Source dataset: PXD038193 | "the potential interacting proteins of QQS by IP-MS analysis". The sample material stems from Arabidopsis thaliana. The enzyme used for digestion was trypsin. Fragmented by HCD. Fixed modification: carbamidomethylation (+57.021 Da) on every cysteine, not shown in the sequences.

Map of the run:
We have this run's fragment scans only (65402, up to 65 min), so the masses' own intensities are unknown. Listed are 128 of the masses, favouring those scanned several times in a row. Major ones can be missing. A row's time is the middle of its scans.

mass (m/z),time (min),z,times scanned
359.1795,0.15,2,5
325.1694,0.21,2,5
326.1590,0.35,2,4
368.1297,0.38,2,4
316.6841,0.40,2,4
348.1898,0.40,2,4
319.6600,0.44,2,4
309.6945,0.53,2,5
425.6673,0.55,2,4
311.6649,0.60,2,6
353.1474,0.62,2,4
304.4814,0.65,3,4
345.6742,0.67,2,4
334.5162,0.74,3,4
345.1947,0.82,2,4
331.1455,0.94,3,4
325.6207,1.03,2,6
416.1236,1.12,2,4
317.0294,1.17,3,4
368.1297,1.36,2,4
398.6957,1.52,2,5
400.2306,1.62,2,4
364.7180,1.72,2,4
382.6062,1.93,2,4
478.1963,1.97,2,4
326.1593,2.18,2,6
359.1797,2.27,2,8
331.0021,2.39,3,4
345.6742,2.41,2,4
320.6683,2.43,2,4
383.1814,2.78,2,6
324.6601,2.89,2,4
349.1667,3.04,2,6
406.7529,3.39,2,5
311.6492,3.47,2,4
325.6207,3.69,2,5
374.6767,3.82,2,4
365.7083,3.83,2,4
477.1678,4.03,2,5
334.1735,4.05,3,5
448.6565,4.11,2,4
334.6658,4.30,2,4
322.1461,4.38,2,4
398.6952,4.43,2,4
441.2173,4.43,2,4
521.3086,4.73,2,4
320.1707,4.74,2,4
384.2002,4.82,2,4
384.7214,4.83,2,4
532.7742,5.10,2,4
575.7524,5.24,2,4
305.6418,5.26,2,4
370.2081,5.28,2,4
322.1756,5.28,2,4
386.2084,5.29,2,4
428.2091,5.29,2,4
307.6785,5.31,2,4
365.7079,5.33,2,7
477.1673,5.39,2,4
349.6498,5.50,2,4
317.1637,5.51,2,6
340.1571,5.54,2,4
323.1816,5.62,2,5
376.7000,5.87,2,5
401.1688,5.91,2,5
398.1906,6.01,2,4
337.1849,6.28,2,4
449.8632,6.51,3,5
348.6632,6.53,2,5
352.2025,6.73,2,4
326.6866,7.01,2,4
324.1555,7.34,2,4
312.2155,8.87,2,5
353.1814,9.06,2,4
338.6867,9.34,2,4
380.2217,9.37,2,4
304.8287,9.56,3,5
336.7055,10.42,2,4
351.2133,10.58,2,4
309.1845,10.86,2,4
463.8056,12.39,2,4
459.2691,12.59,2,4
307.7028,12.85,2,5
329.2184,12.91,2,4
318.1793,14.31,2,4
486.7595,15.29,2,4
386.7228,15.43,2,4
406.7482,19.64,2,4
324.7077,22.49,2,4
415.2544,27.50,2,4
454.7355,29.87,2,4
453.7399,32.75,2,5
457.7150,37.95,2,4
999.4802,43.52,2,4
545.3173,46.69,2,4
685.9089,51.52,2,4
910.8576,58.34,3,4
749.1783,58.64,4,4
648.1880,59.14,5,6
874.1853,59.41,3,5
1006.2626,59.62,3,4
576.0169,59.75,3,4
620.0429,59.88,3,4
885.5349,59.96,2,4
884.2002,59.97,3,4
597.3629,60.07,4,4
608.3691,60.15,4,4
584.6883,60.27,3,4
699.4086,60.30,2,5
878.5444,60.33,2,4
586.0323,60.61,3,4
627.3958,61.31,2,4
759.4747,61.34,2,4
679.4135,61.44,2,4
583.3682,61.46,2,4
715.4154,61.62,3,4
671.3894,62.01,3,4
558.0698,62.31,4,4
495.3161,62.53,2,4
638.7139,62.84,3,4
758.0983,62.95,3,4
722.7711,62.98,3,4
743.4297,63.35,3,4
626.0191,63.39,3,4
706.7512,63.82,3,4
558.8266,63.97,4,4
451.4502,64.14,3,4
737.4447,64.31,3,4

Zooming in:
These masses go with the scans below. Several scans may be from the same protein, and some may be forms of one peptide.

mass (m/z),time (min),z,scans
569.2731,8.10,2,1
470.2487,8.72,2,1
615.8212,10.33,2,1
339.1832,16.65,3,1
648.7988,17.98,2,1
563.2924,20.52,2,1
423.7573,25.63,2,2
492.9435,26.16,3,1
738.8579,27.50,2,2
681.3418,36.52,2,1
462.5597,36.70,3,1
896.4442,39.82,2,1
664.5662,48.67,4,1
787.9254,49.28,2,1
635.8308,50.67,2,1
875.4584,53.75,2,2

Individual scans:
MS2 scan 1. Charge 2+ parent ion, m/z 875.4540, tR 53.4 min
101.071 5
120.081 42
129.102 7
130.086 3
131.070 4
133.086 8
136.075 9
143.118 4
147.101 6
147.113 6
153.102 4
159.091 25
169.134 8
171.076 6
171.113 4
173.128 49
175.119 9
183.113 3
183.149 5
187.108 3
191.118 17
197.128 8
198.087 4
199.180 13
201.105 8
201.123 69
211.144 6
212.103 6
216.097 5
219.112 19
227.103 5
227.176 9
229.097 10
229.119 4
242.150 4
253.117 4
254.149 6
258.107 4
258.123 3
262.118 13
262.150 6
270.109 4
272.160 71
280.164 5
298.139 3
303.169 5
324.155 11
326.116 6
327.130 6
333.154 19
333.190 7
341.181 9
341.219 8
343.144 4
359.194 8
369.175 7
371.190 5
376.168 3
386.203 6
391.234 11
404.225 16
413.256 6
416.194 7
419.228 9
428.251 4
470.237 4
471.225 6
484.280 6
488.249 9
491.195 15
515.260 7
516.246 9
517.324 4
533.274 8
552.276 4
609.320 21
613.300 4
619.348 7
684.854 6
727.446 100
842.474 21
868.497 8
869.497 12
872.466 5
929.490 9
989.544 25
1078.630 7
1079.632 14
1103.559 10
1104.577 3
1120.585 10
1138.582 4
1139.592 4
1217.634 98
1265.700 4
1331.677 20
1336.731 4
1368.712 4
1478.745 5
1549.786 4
Peptide matches:
1) TVAFNPMFDPLLAASR: 0.99
Protein: Methionine aminopeptidase 2B (MAP2B, Q56Y85) (or a close relative)
Assignments: 727.446 (y7), 1217.634 (y11), 272.160 (b3), 201.123 (b2), 173.128 (a2), 120.081 (imm(F)), 989.544 (y9), 609.320 (y11++), 842.474 (y8), 1331.677 (y12), 219.112 (internal AF), 333.154 (internal AFN), 191.118 (internal AF-CO), 404.225 (y4), 491.195 (internal PMFD), 262.118 (internal FN), 199.180 (internal LL-CO), 391.234 (a4), 1120.585 (y10), 1103.559 (y10-NH3), 175.119 (y1), 516.246 (b5-NH3), 227.176 (internal LL), 419.228 (b4), 533.274 (b5), 515.260 (b5-H2O), 333.190 (y3), 254.149 (b3-H2O), 211.144 (internal PL), 212.103 (internal NP), 262.150 (y2), 183.149 (internal PL-CO), 1478.745 (y13), 343.144 (internal NPM), 552.276 (y10-NH3++), 613.300 (b6-NH3), 171.113 (internal VA), 1549.786 (y14), 143.118 (internal VA-CO), 376.168 (internal PMF), 183.113 (b2-H2O)

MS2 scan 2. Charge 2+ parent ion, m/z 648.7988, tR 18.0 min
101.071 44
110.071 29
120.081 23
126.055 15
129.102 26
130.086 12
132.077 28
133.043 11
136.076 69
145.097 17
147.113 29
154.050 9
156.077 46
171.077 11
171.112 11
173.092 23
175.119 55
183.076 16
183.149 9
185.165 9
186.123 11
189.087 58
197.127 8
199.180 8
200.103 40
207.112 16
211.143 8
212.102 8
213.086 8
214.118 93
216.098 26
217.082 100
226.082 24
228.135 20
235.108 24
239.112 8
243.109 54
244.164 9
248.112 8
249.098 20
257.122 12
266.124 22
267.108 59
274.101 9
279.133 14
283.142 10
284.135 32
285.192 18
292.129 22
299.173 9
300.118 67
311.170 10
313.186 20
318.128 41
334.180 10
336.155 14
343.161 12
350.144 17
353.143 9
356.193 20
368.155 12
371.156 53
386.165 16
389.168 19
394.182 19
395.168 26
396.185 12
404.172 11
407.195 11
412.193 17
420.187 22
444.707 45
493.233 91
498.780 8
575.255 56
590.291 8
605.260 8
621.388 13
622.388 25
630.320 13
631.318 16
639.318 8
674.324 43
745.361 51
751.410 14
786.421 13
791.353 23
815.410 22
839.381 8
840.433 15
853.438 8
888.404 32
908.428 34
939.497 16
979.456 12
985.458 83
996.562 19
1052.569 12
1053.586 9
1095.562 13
Peptide matches:
1) SETAYAVYQQH: 0.99
Protein: Ferredoxin-dependent glutamate synthase 1, chloroplastic/mitochondrial (GLU1, Q9ZNZ7) (or a close relative)
Assignments: 217.082 (b2), 136.076 (imm(Y)), 300.118 (b3-H2O), 267.108 (y2-NH3), 189.087 (a2), 575.255 (y4), 371.156 (b4-H2O), 745.361 (y6), 156.077 (y1), 101.071 (imm(Q)), 674.324 (y5), 318.128 (b3), 908.428 (y7), 284.135 (y2), 110.071 (imm(H)), 395.168 (y3-NH3), 266.124 (y2-H2O), 420.187 (internal YQQ), 394.182 (y3-H2O), 389.168 (b4), 412.193 (y3), 336.155 (internal TAY), 979.456 (y8), 407.195 (internal TAYA), 605.260 (b6-H2O)

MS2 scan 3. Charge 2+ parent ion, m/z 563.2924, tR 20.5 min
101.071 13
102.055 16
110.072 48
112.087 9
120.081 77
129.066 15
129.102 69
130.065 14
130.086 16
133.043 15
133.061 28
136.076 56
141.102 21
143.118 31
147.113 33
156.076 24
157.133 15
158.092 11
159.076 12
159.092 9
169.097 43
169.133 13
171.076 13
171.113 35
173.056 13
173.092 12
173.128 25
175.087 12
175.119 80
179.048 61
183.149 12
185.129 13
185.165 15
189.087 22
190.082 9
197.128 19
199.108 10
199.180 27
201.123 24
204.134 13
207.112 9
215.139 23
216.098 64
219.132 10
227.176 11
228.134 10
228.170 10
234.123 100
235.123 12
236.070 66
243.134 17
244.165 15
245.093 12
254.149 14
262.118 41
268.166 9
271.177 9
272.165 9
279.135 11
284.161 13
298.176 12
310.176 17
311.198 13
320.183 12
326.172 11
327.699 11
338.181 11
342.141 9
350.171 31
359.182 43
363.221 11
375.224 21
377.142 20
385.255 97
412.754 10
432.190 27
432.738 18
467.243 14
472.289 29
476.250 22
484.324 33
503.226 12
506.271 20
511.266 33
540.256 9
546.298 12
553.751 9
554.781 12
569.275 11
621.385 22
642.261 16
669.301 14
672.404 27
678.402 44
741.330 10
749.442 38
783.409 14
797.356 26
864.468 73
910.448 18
Peptide matches:
1) NFDAGHVPLR: 0.99
Protein: Methionine aminopeptidase 2B (MAP2B, Q56Y85)
Assignments: 234.123 (a2), 385.255 (y3), 175.119 (y1), 120.081 (imm(F)), 864.468 (y8), 110.072 (imm(H)), 678.402 (y6), 262.118 (b2), 749.442 (y7), 484.324 (y4), 621.385 (y5), 375.224 (y7++), 506.271 (y9++), 377.142 (b3), 432.738 (y8++), 642.261 (b6), 311.198 (y5++), 245.093 (b2-NH3), 554.781 (precursor-NH3++), 158.092 (y1-NH3), 741.330 (b7), 271.177 (y2-NH3), 112.087 (imm(R-NH3))

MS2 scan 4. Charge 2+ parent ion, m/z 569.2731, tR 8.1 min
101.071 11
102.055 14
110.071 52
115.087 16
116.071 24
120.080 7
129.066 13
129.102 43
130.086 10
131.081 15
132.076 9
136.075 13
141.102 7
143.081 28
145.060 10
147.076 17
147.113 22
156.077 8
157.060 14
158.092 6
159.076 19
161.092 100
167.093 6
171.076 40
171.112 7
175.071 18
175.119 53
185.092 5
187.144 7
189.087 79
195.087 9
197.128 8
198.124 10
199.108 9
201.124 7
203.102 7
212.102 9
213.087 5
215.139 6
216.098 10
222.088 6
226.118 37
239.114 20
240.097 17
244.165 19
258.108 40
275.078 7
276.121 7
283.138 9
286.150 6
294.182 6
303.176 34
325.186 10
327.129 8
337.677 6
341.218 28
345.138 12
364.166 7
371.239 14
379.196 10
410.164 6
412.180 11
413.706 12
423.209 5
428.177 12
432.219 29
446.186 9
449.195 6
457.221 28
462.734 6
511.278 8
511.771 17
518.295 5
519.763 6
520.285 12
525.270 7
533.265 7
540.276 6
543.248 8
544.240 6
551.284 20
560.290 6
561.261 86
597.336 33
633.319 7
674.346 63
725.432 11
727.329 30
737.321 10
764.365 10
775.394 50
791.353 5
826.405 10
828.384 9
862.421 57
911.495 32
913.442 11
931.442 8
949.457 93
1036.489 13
Peptide matches:
1) TSSSTIEEQR: 0.99
Protein: Phosphoglucan, water dikinase, chloroplastic (GWD3, Q6ZY51)
Assignments: 161.092 (a2), 949.457 (y8), 561.261 (y4), 189.087 (b2), 674.346 (y5), 862.421 (y7), 175.119 (y1), 775.394 (y6), 171.076 (b2-H2O), 258.108 (b3-H2O), 303.176 (y2), 432.219 (y3), 175.071 (internal SS), 147.076 (internal SS-CO), 102.055 (imm(E)), 157.060 (internal SS-H2O), 1036.489 (y9), 345.138 (b4-H2O), 101.071 (imm(Q)), 379.196 (y6-H2O++), 446.186 (b5-H2O), 197.128 (internal TI-H2O), 543.248 (y4-H2O), 931.442 (y8-H2O), 187.144 (internal TI-CO), 276.121 (b3), 215.139 (internal TI), 544.240 (y4-NH3), 286.150 (y2-NH3), 337.677 (y5++), 158.092 (y1-NH3)

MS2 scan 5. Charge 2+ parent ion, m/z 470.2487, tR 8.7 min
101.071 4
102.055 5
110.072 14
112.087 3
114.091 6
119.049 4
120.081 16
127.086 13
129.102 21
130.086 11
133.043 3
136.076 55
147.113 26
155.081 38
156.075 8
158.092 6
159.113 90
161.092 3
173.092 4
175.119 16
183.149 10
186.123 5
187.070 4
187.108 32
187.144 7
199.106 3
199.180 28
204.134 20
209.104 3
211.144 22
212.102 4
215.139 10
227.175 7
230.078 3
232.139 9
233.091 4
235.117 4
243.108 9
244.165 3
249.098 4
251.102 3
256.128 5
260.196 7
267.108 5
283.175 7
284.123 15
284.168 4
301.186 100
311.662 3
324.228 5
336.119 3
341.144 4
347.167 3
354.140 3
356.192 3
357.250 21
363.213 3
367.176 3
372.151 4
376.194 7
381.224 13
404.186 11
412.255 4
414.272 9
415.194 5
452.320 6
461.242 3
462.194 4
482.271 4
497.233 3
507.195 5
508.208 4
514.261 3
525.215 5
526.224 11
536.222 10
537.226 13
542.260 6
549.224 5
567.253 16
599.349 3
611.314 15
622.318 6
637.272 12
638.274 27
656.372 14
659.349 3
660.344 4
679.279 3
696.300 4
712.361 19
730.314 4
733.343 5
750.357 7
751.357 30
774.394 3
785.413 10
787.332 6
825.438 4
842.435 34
Peptide matches:
1) PGEGGQLPGK: 0.99
Protein: Ferredoxin-dependent glutamate synthase 1, chloroplastic/mitochondrial (GLU1, Q9ZNZ7) (or a close relative)
Assignments: 301.186 (y3), 155.081 (b2), 842.435 (y9), 187.108 (y2-NH3), 147.113 (y1), 129.102 (y1-H2O), 204.134 (y2), 284.123 (b3), 656.372 (y7), 127.086 (a2), 130.086 (y1-NH3), 526.224 (b6), 785.413 (y8), 414.272 (y4), 243.108 (internal GGQ), 283.175 (y3-H2O), 102.055 (imm(E)), 186.123 (y2-H2O), 256.128 (a3), 341.144 (b4), 101.071 (imm(Q)), 372.151 (internal EGGQ), 599.349 (y6), 461.242 (precursor-H2O++), 356.192 (internal GGQL)

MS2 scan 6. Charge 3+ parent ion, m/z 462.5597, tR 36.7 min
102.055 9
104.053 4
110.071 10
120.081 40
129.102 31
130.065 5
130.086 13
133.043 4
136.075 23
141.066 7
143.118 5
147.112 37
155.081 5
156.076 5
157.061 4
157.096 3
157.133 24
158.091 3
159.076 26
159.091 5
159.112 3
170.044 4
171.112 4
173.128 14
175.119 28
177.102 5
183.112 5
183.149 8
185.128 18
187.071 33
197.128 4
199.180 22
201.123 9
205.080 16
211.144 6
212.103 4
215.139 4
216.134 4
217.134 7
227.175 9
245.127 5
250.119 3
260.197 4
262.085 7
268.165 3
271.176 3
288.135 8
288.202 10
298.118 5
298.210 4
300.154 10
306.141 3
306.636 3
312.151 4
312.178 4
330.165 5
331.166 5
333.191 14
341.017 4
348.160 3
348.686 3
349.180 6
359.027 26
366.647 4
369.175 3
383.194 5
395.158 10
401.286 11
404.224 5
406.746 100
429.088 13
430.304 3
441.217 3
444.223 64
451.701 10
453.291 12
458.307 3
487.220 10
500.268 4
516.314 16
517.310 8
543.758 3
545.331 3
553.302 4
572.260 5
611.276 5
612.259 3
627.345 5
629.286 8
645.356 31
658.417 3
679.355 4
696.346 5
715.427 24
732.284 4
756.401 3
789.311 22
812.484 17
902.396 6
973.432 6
Peptide matches:
1) DALIALGCMEHR: 0.99
Protein: Ferredoxin-dependent glutamate synthase 1, chloroplastic/mitochondrial (GLU1, Q9ZNZ7) (or a close relative)
Assignments: 187.071 (b2), 175.119 (y1), 159.076 (a2), 789.311 (y6), 110.071 (imm(H)), 395.158 (y6++), 487.220 (y8++), 300.154 (b3), 451.701 (y7++), 102.055 (imm(E)), 973.432 (y8), 902.396 (y7), 572.260 (y4), 732.284 (y5), 312.178 (y2), 104.053 (imm(M)), 133.043 (imm(C(cam))), 366.647 (y5++), 441.217 (y3), 543.758 (y9++), 158.091 (y1-NH3)
Probably mixed in: IPGIDVALK [z=2] - 147.112 (y1), 211.144 (b2), 260.197 (y2), 268.165 (b3), 430.304 (y4), 545.331 (y5), 812.484 (y8)

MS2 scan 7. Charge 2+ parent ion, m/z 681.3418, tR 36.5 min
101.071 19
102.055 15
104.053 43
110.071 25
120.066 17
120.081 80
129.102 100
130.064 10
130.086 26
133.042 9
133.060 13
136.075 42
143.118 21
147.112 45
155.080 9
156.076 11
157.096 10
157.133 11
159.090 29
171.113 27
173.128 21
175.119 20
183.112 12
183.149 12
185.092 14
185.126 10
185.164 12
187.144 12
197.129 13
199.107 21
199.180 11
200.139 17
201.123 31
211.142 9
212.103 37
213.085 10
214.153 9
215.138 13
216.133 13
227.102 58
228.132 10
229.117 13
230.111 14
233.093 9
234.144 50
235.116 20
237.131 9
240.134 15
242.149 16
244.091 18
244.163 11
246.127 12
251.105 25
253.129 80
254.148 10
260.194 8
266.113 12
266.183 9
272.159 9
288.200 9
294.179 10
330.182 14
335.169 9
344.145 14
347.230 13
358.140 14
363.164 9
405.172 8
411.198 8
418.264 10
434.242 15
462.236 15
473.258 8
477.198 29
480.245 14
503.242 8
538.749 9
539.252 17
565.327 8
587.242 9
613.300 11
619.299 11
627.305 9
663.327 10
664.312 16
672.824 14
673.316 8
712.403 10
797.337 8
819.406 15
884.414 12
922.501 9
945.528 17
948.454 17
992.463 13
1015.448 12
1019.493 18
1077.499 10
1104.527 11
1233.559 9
Peptide matches:
1) KEDNYFFALSK: 0.99
Protein: Methionine--tRNA ligase, chloroplastic/mitochondrial (OVA1, Q9M2T9)
Assignments: 129.102 (y1-H2O), 120.081 (imm(F)), 234.144 (y2), 147.112 (y1), 136.075 (imm(Y)), 130.086 (y1-NH3), 240.134 (b2-H2O), 102.055 (imm(E)), 672.824 (precursor-NH3++), 216.133 (y2-H2O), 347.230 (y3), 1015.448 (b8), 1104.527 (y9), 254.148 (internal ALS-H2O), 418.264 (y4), 712.403 (y6), 1233.559 (y10), 272.159 (internal ALS), 797.337 (b6), 565.327 (y5)

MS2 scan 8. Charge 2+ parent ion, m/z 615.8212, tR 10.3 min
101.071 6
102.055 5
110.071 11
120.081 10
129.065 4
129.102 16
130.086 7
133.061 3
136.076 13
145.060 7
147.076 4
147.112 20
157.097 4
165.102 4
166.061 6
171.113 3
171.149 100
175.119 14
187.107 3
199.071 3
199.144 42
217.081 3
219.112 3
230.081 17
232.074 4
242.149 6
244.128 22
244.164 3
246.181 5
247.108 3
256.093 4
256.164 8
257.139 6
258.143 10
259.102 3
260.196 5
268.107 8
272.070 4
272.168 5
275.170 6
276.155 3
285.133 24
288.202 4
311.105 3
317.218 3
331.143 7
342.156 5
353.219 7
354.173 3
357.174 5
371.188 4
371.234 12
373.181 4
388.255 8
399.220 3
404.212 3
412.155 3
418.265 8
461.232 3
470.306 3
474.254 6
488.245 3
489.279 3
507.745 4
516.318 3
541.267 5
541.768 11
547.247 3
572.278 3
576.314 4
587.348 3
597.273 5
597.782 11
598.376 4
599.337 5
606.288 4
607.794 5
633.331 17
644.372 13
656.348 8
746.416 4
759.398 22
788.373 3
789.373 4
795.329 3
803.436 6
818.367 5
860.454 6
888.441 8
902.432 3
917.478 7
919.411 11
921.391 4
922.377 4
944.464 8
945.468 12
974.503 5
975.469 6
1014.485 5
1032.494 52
Peptide matches:
1) VVGSEN(deam)GAQLQK: 0.99
Protein: Phosphoglucan, water dikinase, chloroplastic (GWD3, Q6ZY51)
Assignments: 171.149 (a2), 1032.494 (y10), 199.144 (b2), 759.398 (y7), 244.128 (internal VGS), 147.112 (y1), 129.102 (y1-H2O), 644.372 (y6), 258.143 (y2-NH3), 256.164 (b3), 888.441 (y8), 388.255 (y3), 130.086 (y1-NH3), 145.060 (internal GS), 242.149 (internal QL), 101.071 (imm(Q)), 275.170 (y2), 975.469 (y9), 1014.485 (y10-H2O), 102.055 (imm(E)), 157.097 (internal VG), 507.745 (y10-H2O++), 129.065 (internal GA), 516.318 (y4), 587.348 (y5), 488.245 (y9++), 199.071 (internal SE-H2O), 217.081 (internal SE)

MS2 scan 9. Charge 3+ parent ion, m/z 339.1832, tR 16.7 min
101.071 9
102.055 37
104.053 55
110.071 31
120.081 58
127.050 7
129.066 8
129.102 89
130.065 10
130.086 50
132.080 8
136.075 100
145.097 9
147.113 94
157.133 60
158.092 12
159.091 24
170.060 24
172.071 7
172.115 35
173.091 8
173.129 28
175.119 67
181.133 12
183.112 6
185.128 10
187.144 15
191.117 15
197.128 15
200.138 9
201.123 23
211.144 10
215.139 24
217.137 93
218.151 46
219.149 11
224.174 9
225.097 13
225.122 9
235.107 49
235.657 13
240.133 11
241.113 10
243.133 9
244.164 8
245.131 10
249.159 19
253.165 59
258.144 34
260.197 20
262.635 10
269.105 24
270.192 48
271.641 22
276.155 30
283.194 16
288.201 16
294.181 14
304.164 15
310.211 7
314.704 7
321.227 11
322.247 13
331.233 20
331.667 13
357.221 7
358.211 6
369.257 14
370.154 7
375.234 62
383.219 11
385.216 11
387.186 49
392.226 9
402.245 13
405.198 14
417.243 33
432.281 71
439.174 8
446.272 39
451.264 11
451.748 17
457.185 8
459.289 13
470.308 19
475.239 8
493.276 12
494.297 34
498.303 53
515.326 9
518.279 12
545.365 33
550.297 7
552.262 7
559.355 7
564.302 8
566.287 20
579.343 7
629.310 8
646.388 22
Peptide matches:
1) TMHSLASLR: 0.99
Protein: Phosphoglucan, water dikinase, chloroplastic (GWD3, Q6ZY51)
Assignments: 175.119 (y1), 375.234 (y3), 104.053 (imm(M)), 270.192 (y2-H2O), 446.272 (y4), 110.071 (imm(H)), 646.388 (y6), 288.201 (y2), 158.092 (y1-NH3), 383.219 (y7-H2O++), 392.226 (y7++), 439.174 (b4-H2O), 457.185 (b4), 357.221 (y3-H2O), 370.154 (b3), 552.262 (b5-H2O), 559.355 (y5), 358.211 (y3-NH3)

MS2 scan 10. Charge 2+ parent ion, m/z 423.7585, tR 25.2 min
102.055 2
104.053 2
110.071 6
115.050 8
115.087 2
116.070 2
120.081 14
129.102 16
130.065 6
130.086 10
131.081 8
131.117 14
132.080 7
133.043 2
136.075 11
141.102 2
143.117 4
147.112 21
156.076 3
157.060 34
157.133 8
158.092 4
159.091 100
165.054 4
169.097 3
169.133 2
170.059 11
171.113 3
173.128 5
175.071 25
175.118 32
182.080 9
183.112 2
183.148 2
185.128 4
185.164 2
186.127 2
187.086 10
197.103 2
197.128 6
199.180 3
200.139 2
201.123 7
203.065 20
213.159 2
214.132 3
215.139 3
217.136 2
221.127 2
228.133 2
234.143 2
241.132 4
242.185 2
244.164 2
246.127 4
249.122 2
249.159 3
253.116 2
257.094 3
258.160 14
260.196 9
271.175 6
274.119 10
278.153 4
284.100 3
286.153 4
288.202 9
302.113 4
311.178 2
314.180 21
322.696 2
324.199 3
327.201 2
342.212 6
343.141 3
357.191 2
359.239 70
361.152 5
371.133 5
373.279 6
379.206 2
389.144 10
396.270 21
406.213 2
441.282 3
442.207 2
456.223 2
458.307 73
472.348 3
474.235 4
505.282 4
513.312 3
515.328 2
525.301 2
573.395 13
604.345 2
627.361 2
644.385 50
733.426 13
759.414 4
Peptide matches:
1) LCTVLLK: 0.90
Protein: Phosphoglucan, water dikinase, chloroplastic (GWD3, Q6ZY51)
Assignments: 147.112 (y1), 129.102 (y1-H2O), 733.426 (y6), 573.395 (y5), 130.086 (y1-NH3), 274.119 (b2), 260.196 (y2), 373.279 (y3), 474.235 (b4), 246.127 (a2), 472.348 (y4), 133.043 (imm(C(cam))), 456.223 (b4-H2O), 242.185 (y2-H2O)

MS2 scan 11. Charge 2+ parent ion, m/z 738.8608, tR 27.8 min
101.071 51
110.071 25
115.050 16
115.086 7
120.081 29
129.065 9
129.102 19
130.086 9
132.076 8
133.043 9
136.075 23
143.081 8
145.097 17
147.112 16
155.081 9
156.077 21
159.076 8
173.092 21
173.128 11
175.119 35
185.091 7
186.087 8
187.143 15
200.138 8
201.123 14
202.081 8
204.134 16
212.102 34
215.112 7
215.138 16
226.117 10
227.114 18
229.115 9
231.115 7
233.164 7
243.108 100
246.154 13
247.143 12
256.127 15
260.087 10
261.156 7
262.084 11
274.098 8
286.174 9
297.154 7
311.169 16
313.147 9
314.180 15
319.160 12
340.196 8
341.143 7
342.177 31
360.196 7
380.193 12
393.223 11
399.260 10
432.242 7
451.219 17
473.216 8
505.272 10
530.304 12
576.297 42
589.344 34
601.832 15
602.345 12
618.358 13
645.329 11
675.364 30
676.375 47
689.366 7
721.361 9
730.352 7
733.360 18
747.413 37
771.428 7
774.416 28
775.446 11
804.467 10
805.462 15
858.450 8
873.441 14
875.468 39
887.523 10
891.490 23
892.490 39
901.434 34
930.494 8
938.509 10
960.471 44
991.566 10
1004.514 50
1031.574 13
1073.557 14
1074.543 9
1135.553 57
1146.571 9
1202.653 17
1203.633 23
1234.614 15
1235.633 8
Peptide matches:
1) GGQVMEQASPVFAR: 0.90
Protein: Methionine--tRNA ligase, chloroplastic/mitochondrial (OVA1, Q9M2T9)
Assignments: 243.108 (b3), 1135.553 (y10), 101.071 (imm(Q)), 1004.514 (y9), 676.375 (y6), 875.468 (y8), 747.413 (y7), 175.119 (y1), 589.344 (y5), 342.177 (b4), 120.081 (imm(F)), 115.050 (b2), 1234.614 (y11), 314.180 (a4), 256.127 (internal ASP), 246.154 (y2), 393.223 (y3), 473.216 (b5), 858.450 (y8-NH3), 215.112 (a3), 730.352 (precursor-NH3++)

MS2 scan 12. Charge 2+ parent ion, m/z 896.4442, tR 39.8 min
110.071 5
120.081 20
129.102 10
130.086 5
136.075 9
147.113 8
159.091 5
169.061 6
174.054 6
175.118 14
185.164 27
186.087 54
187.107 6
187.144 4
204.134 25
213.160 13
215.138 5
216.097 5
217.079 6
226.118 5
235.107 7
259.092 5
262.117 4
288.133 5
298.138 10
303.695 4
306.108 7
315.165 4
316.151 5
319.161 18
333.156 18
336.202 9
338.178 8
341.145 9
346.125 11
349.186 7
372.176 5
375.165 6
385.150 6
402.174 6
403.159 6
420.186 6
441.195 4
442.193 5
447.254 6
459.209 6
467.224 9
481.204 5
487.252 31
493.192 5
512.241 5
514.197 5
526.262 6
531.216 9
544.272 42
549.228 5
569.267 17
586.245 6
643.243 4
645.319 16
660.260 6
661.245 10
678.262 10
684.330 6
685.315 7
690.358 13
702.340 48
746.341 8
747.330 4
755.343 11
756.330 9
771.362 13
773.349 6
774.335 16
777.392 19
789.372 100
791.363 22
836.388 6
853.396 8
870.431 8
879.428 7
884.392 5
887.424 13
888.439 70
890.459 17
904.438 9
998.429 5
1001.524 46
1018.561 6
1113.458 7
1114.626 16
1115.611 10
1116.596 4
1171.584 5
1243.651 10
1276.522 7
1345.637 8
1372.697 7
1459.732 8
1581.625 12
Peptide matches:
1) ANFSEELLVSGTGPADGK: 0.99
Protein: Phosphoglucan, water dikinase, chloroplastic (GWD3, Q6ZY51)
Assignments: 789.372 (y9), 888.439 (y10), 186.087 (b2), 702.340 (y8), 1001.524 (y11), 544.272 (y6), 487.252 (y5), 185.164 (internal LV-CO), 204.134 (y2), 791.363 (b7), 120.081 (imm(F)), 319.161 (y3), 333.156 (b3), 774.335 (b7-NH3), 645.319 (y7), 213.160 (internal LV), 771.362 (y9-H2O), 346.125 (internal SEE), 1243.651 (y13), 129.102 (y1-H2O), 661.245 (b6-NH3), 904.438 (b8), 531.216 (b5-H2O), 341.145 (internal GPAD), 147.113 (y1), 870.431 (y10-H2O), 1459.732 (y15), 1372.697 (y14), 235.107 (internal FS), 685.315 (y8-NH3), 217.079 (internal SE), 402.174 (b4-H2O), 459.209 (internal SEEL), 403.159 (b4-NH3), 187.107 (y2-NH3), 169.061 (b2-NH3), 684.330 (y8-H2O), 526.262 (y6-H2O), 420.186 (b4), 660.260 (b6-H2O), 773.349 (b7-H2O), 259.092 (internal EE), 372.176 (internal EEL), 216.097 (internal GTG), 130.086 (y1-NH3), 226.118 (internal GPA), 493.192 (internal FSEE), 549.228 (b5), 262.117 (internal NF)

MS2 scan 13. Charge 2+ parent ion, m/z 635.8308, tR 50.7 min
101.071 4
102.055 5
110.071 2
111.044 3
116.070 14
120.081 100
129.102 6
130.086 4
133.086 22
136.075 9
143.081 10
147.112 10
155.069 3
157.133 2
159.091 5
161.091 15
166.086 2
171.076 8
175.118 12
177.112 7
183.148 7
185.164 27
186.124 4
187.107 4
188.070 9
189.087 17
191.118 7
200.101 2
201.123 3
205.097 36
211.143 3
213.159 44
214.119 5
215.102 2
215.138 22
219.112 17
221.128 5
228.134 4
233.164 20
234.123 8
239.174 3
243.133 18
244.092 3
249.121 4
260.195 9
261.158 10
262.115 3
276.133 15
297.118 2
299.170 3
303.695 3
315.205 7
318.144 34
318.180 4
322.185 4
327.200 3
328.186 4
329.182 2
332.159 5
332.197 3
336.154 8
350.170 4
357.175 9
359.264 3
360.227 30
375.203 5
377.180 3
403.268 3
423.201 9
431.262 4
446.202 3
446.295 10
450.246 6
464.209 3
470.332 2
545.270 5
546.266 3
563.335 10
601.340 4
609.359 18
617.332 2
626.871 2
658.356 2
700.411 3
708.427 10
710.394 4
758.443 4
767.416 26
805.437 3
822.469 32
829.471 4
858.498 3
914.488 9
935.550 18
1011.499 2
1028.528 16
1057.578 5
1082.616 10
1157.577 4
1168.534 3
Peptide matches:
1) LENFGFIQFR: 0.99
Protein: Ferredoxin-dependent glutamate synthase 1, chloroplastic/mitochondrial (GLU1, Q9ZNZ7) (or a close relative)
Assignments: 120.081 (imm(F)), 767.416 (y6), 215.138 (a2), 243.133 (b2), 1028.528 (y8), 175.118 (y1), 563.335 (y4), 357.175 (b3), 914.488 (y7), 450.246 (y3), 102.055 (imm(E)), 710.394 (y5), 101.071 (imm(Q)), 318.180 (internal GFI), 322.185 (y2), 1157.577 (y9), 1011.499 (y8-NH3), 329.182 (a3)

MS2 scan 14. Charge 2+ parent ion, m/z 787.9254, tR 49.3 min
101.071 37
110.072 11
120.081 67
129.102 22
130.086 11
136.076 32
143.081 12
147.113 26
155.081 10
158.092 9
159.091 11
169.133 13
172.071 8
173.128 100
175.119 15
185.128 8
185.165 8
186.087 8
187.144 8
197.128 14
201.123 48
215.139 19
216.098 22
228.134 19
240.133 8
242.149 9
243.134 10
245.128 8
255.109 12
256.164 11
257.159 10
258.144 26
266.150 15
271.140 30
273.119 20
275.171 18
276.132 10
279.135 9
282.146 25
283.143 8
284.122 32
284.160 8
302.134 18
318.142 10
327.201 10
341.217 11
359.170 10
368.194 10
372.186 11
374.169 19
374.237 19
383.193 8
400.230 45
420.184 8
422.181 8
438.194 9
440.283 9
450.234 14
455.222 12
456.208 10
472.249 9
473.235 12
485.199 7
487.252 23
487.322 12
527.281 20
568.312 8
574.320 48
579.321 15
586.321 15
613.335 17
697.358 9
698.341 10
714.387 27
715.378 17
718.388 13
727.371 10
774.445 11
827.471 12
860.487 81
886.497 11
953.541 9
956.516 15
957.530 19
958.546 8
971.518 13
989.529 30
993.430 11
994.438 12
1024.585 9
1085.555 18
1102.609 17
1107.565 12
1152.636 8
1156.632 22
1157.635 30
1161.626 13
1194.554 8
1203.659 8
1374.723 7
Peptide matches:
1) SLGNTLEPFELVQK: 0.99
Protein: Methionine--tRNA ligase, chloroplastic/mitochondrial (OVA1, Q9M2T9)
Assignments: 173.128 (a2), 860.487 (y7), 120.081 (imm(F)), 201.123 (b2), 101.071 (imm(Q)), 989.529 (y8), 147.113 (y1), 258.144 (b3), 487.252 (internal LEPF), 129.102 (y1-H2O), 273.119 (internal GNT), 374.237 (y3), 374.169 (internal EPF), 275.171 (y2), 1102.609 (y9), 586.321 (b6), 971.518 (y8-H2O), 473.235 (b5), 487.322 (y4), 455.222 (b5-H2O), 255.109 (internal GNT-H2O), 341.217 (internal LVQ), 130.086 (y1-NH3), 372.186 (b4), 698.341 (b7-NH3), 456.208 (b5-NH3), 257.159 (y2-H2O), 240.133 (b3-H2O), 1203.659 (y10), 568.312 (b6-H2O), 1374.723 (y12)

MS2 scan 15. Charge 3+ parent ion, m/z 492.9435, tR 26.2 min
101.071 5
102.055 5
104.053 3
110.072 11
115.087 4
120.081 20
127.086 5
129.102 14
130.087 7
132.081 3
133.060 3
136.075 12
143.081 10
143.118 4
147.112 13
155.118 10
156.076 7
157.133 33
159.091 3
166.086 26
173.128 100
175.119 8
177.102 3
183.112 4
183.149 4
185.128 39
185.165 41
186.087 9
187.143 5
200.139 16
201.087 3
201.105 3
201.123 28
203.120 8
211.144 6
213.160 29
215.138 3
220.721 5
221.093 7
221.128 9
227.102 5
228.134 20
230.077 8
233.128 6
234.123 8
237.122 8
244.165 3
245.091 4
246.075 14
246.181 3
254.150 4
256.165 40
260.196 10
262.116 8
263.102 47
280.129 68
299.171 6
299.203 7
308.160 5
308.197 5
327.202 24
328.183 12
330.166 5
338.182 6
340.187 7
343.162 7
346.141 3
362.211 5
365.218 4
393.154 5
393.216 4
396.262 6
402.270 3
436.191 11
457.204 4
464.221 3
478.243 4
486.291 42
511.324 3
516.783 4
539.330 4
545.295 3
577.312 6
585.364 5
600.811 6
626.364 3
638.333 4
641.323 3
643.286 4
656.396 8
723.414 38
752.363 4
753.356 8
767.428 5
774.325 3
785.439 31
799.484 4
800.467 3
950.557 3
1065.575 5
Peptide matches:
1) IANLDNIPSHGVVK: 0.99
Protein: Ferredoxin-dependent glutamate synthase 1, chloroplastic/mitochondrial (GLU1, Q9ZNZ7)
Assignments: 173.128 (y3++), 256.165 (internal GVV), 185.128 (b2), 723.414 (y7), 157.133 (a2), 129.102 (y1-H2O), 147.112 (y1), 110.072 (imm(H)), 130.087 (y1-NH3), 343.162 (internal NLD), 299.171 (b3), 577.312 (internal PSHGVV), 362.211 (y7++), 1065.575 (y10), 478.243 (internal PSHGV), 539.330 (y5), 638.333 (y12-NH3++), 457.204 (internal NLDN), 626.364 (y6), 641.323 (b6), 402.270 (y4), 246.181 (y2)

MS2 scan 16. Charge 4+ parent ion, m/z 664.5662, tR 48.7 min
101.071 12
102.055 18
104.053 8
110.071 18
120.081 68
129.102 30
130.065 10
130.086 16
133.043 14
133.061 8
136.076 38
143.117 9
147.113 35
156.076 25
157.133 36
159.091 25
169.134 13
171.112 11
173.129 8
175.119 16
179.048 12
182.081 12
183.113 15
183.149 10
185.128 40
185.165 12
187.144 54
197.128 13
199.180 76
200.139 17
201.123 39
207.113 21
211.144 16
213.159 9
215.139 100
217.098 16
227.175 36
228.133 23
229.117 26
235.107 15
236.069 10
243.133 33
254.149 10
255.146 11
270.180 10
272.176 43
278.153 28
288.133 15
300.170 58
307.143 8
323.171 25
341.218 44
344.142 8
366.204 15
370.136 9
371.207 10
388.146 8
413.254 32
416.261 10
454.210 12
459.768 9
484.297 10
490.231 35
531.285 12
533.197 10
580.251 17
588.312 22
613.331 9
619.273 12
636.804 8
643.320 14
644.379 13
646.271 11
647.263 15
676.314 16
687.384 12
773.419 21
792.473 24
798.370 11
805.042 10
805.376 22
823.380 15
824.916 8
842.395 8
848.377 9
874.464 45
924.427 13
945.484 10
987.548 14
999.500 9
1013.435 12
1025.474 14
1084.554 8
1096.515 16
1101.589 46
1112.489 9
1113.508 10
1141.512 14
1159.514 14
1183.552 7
Peptide matches:
1) LETARPEGGELDDICDQIHEVMK: 0.90
Protein: Phosphoglucan, water dikinase, chloroplastic (GWD3, Q6ZY51)
Assignments: 215.139 (a2), 147.113 (y1), 243.133 (b2), 129.102 (y1-H2O), 278.153 (y2), 805.376 (y21+++ iso1), 102.055 (imm(E)), 110.071 (imm(H)), 130.086 (y1-NH3), 643.320 (y5), 1141.512 (y9-H2O), 133.043 (imm(C(cam))), 1159.514 (y9), 101.071 (imm(Q)), 805.042 (y21+++), 1112.489 (y19-NH3++), 999.500 (y8), 636.804 (y10++), 104.053 (imm(M))
Probably mixed in: IINLTELELNR [z=2] - 175.119 (y1), 227.175 (b2), 341.218 (b3), 531.285 (y4), 773.419 (y6), 874.464 (y7), 987.548 (y8), 1101.589 (y9)

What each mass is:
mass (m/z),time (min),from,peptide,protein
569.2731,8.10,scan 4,TSSSTIEEQR,GWD3
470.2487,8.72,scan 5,PGEGGQLPGK,GLU1 (or a close relative)
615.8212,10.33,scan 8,VVGSEN(deam)GAQLQK,GWD3
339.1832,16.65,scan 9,TMHSLASLR,GWD3
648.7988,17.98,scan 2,SETAYAVYQQH,GLU1 (or a close relative)
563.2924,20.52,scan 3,NFDAGHVPLR,MAP2B
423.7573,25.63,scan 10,LCTVLLK,GWD3
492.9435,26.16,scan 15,IANLDNIPSHGVVK,GLU1
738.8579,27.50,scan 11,GGQVMEQASPVFAR,OVA1
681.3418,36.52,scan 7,KEDNYFFALSK,OVA1
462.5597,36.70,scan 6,DALIALGCMEHR,GLU1 (or a close relative)
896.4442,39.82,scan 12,ANFSEELLVSGTGPADGK,GWD3
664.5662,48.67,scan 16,LETARPEGGELDDICDQIHEVMK,GWD3
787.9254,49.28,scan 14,SLGNTLEPFELVQK,OVA1
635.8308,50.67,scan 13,LENFGFIQFR,GLU1 (or a close relative)
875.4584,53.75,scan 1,TVAFNPMFDPLLAASR,MAP2B (or a close relative)

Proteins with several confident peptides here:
- Scans 1 and 3: 2 peptides of Methionine aminopeptidase 2B (MAP2B, Q56Y85). These scans cover residues 227-242 and 347-356 of its 439 residues. 1 of the peptides could also come from a close relative.
- Scans 2, 5, 6, 13 and 15: 5 peptides of Ferredoxin-dependent glutamate synthase 1, chloroplastic/mitochondrial (GLU1, Q9ZNZ7). These scans cover residues 111-136, 891-900, 924-934 and 1073-1082 of its 1622 residues. 4 of the peptides could also come from a close relative.
- Scans 4, 8, 9, 10, 12 and 16: 6 peptides of Phosphoglucan, water dikinase, chloroplastic (GWD3, Q6ZY51). These scans cover residues 55-64, 200-211, 485-493, 677-683, 939-961 and 1116-1133 of its 1196 residues.
- Scans 7, 11 and 14: 3 peptides of Methionine--tRNA ligase, chloroplastic/mitochondrial (OVA1, Q9M2T9). These scans cover residues 222-232, 370-383 and 566-579 of its 616 residues.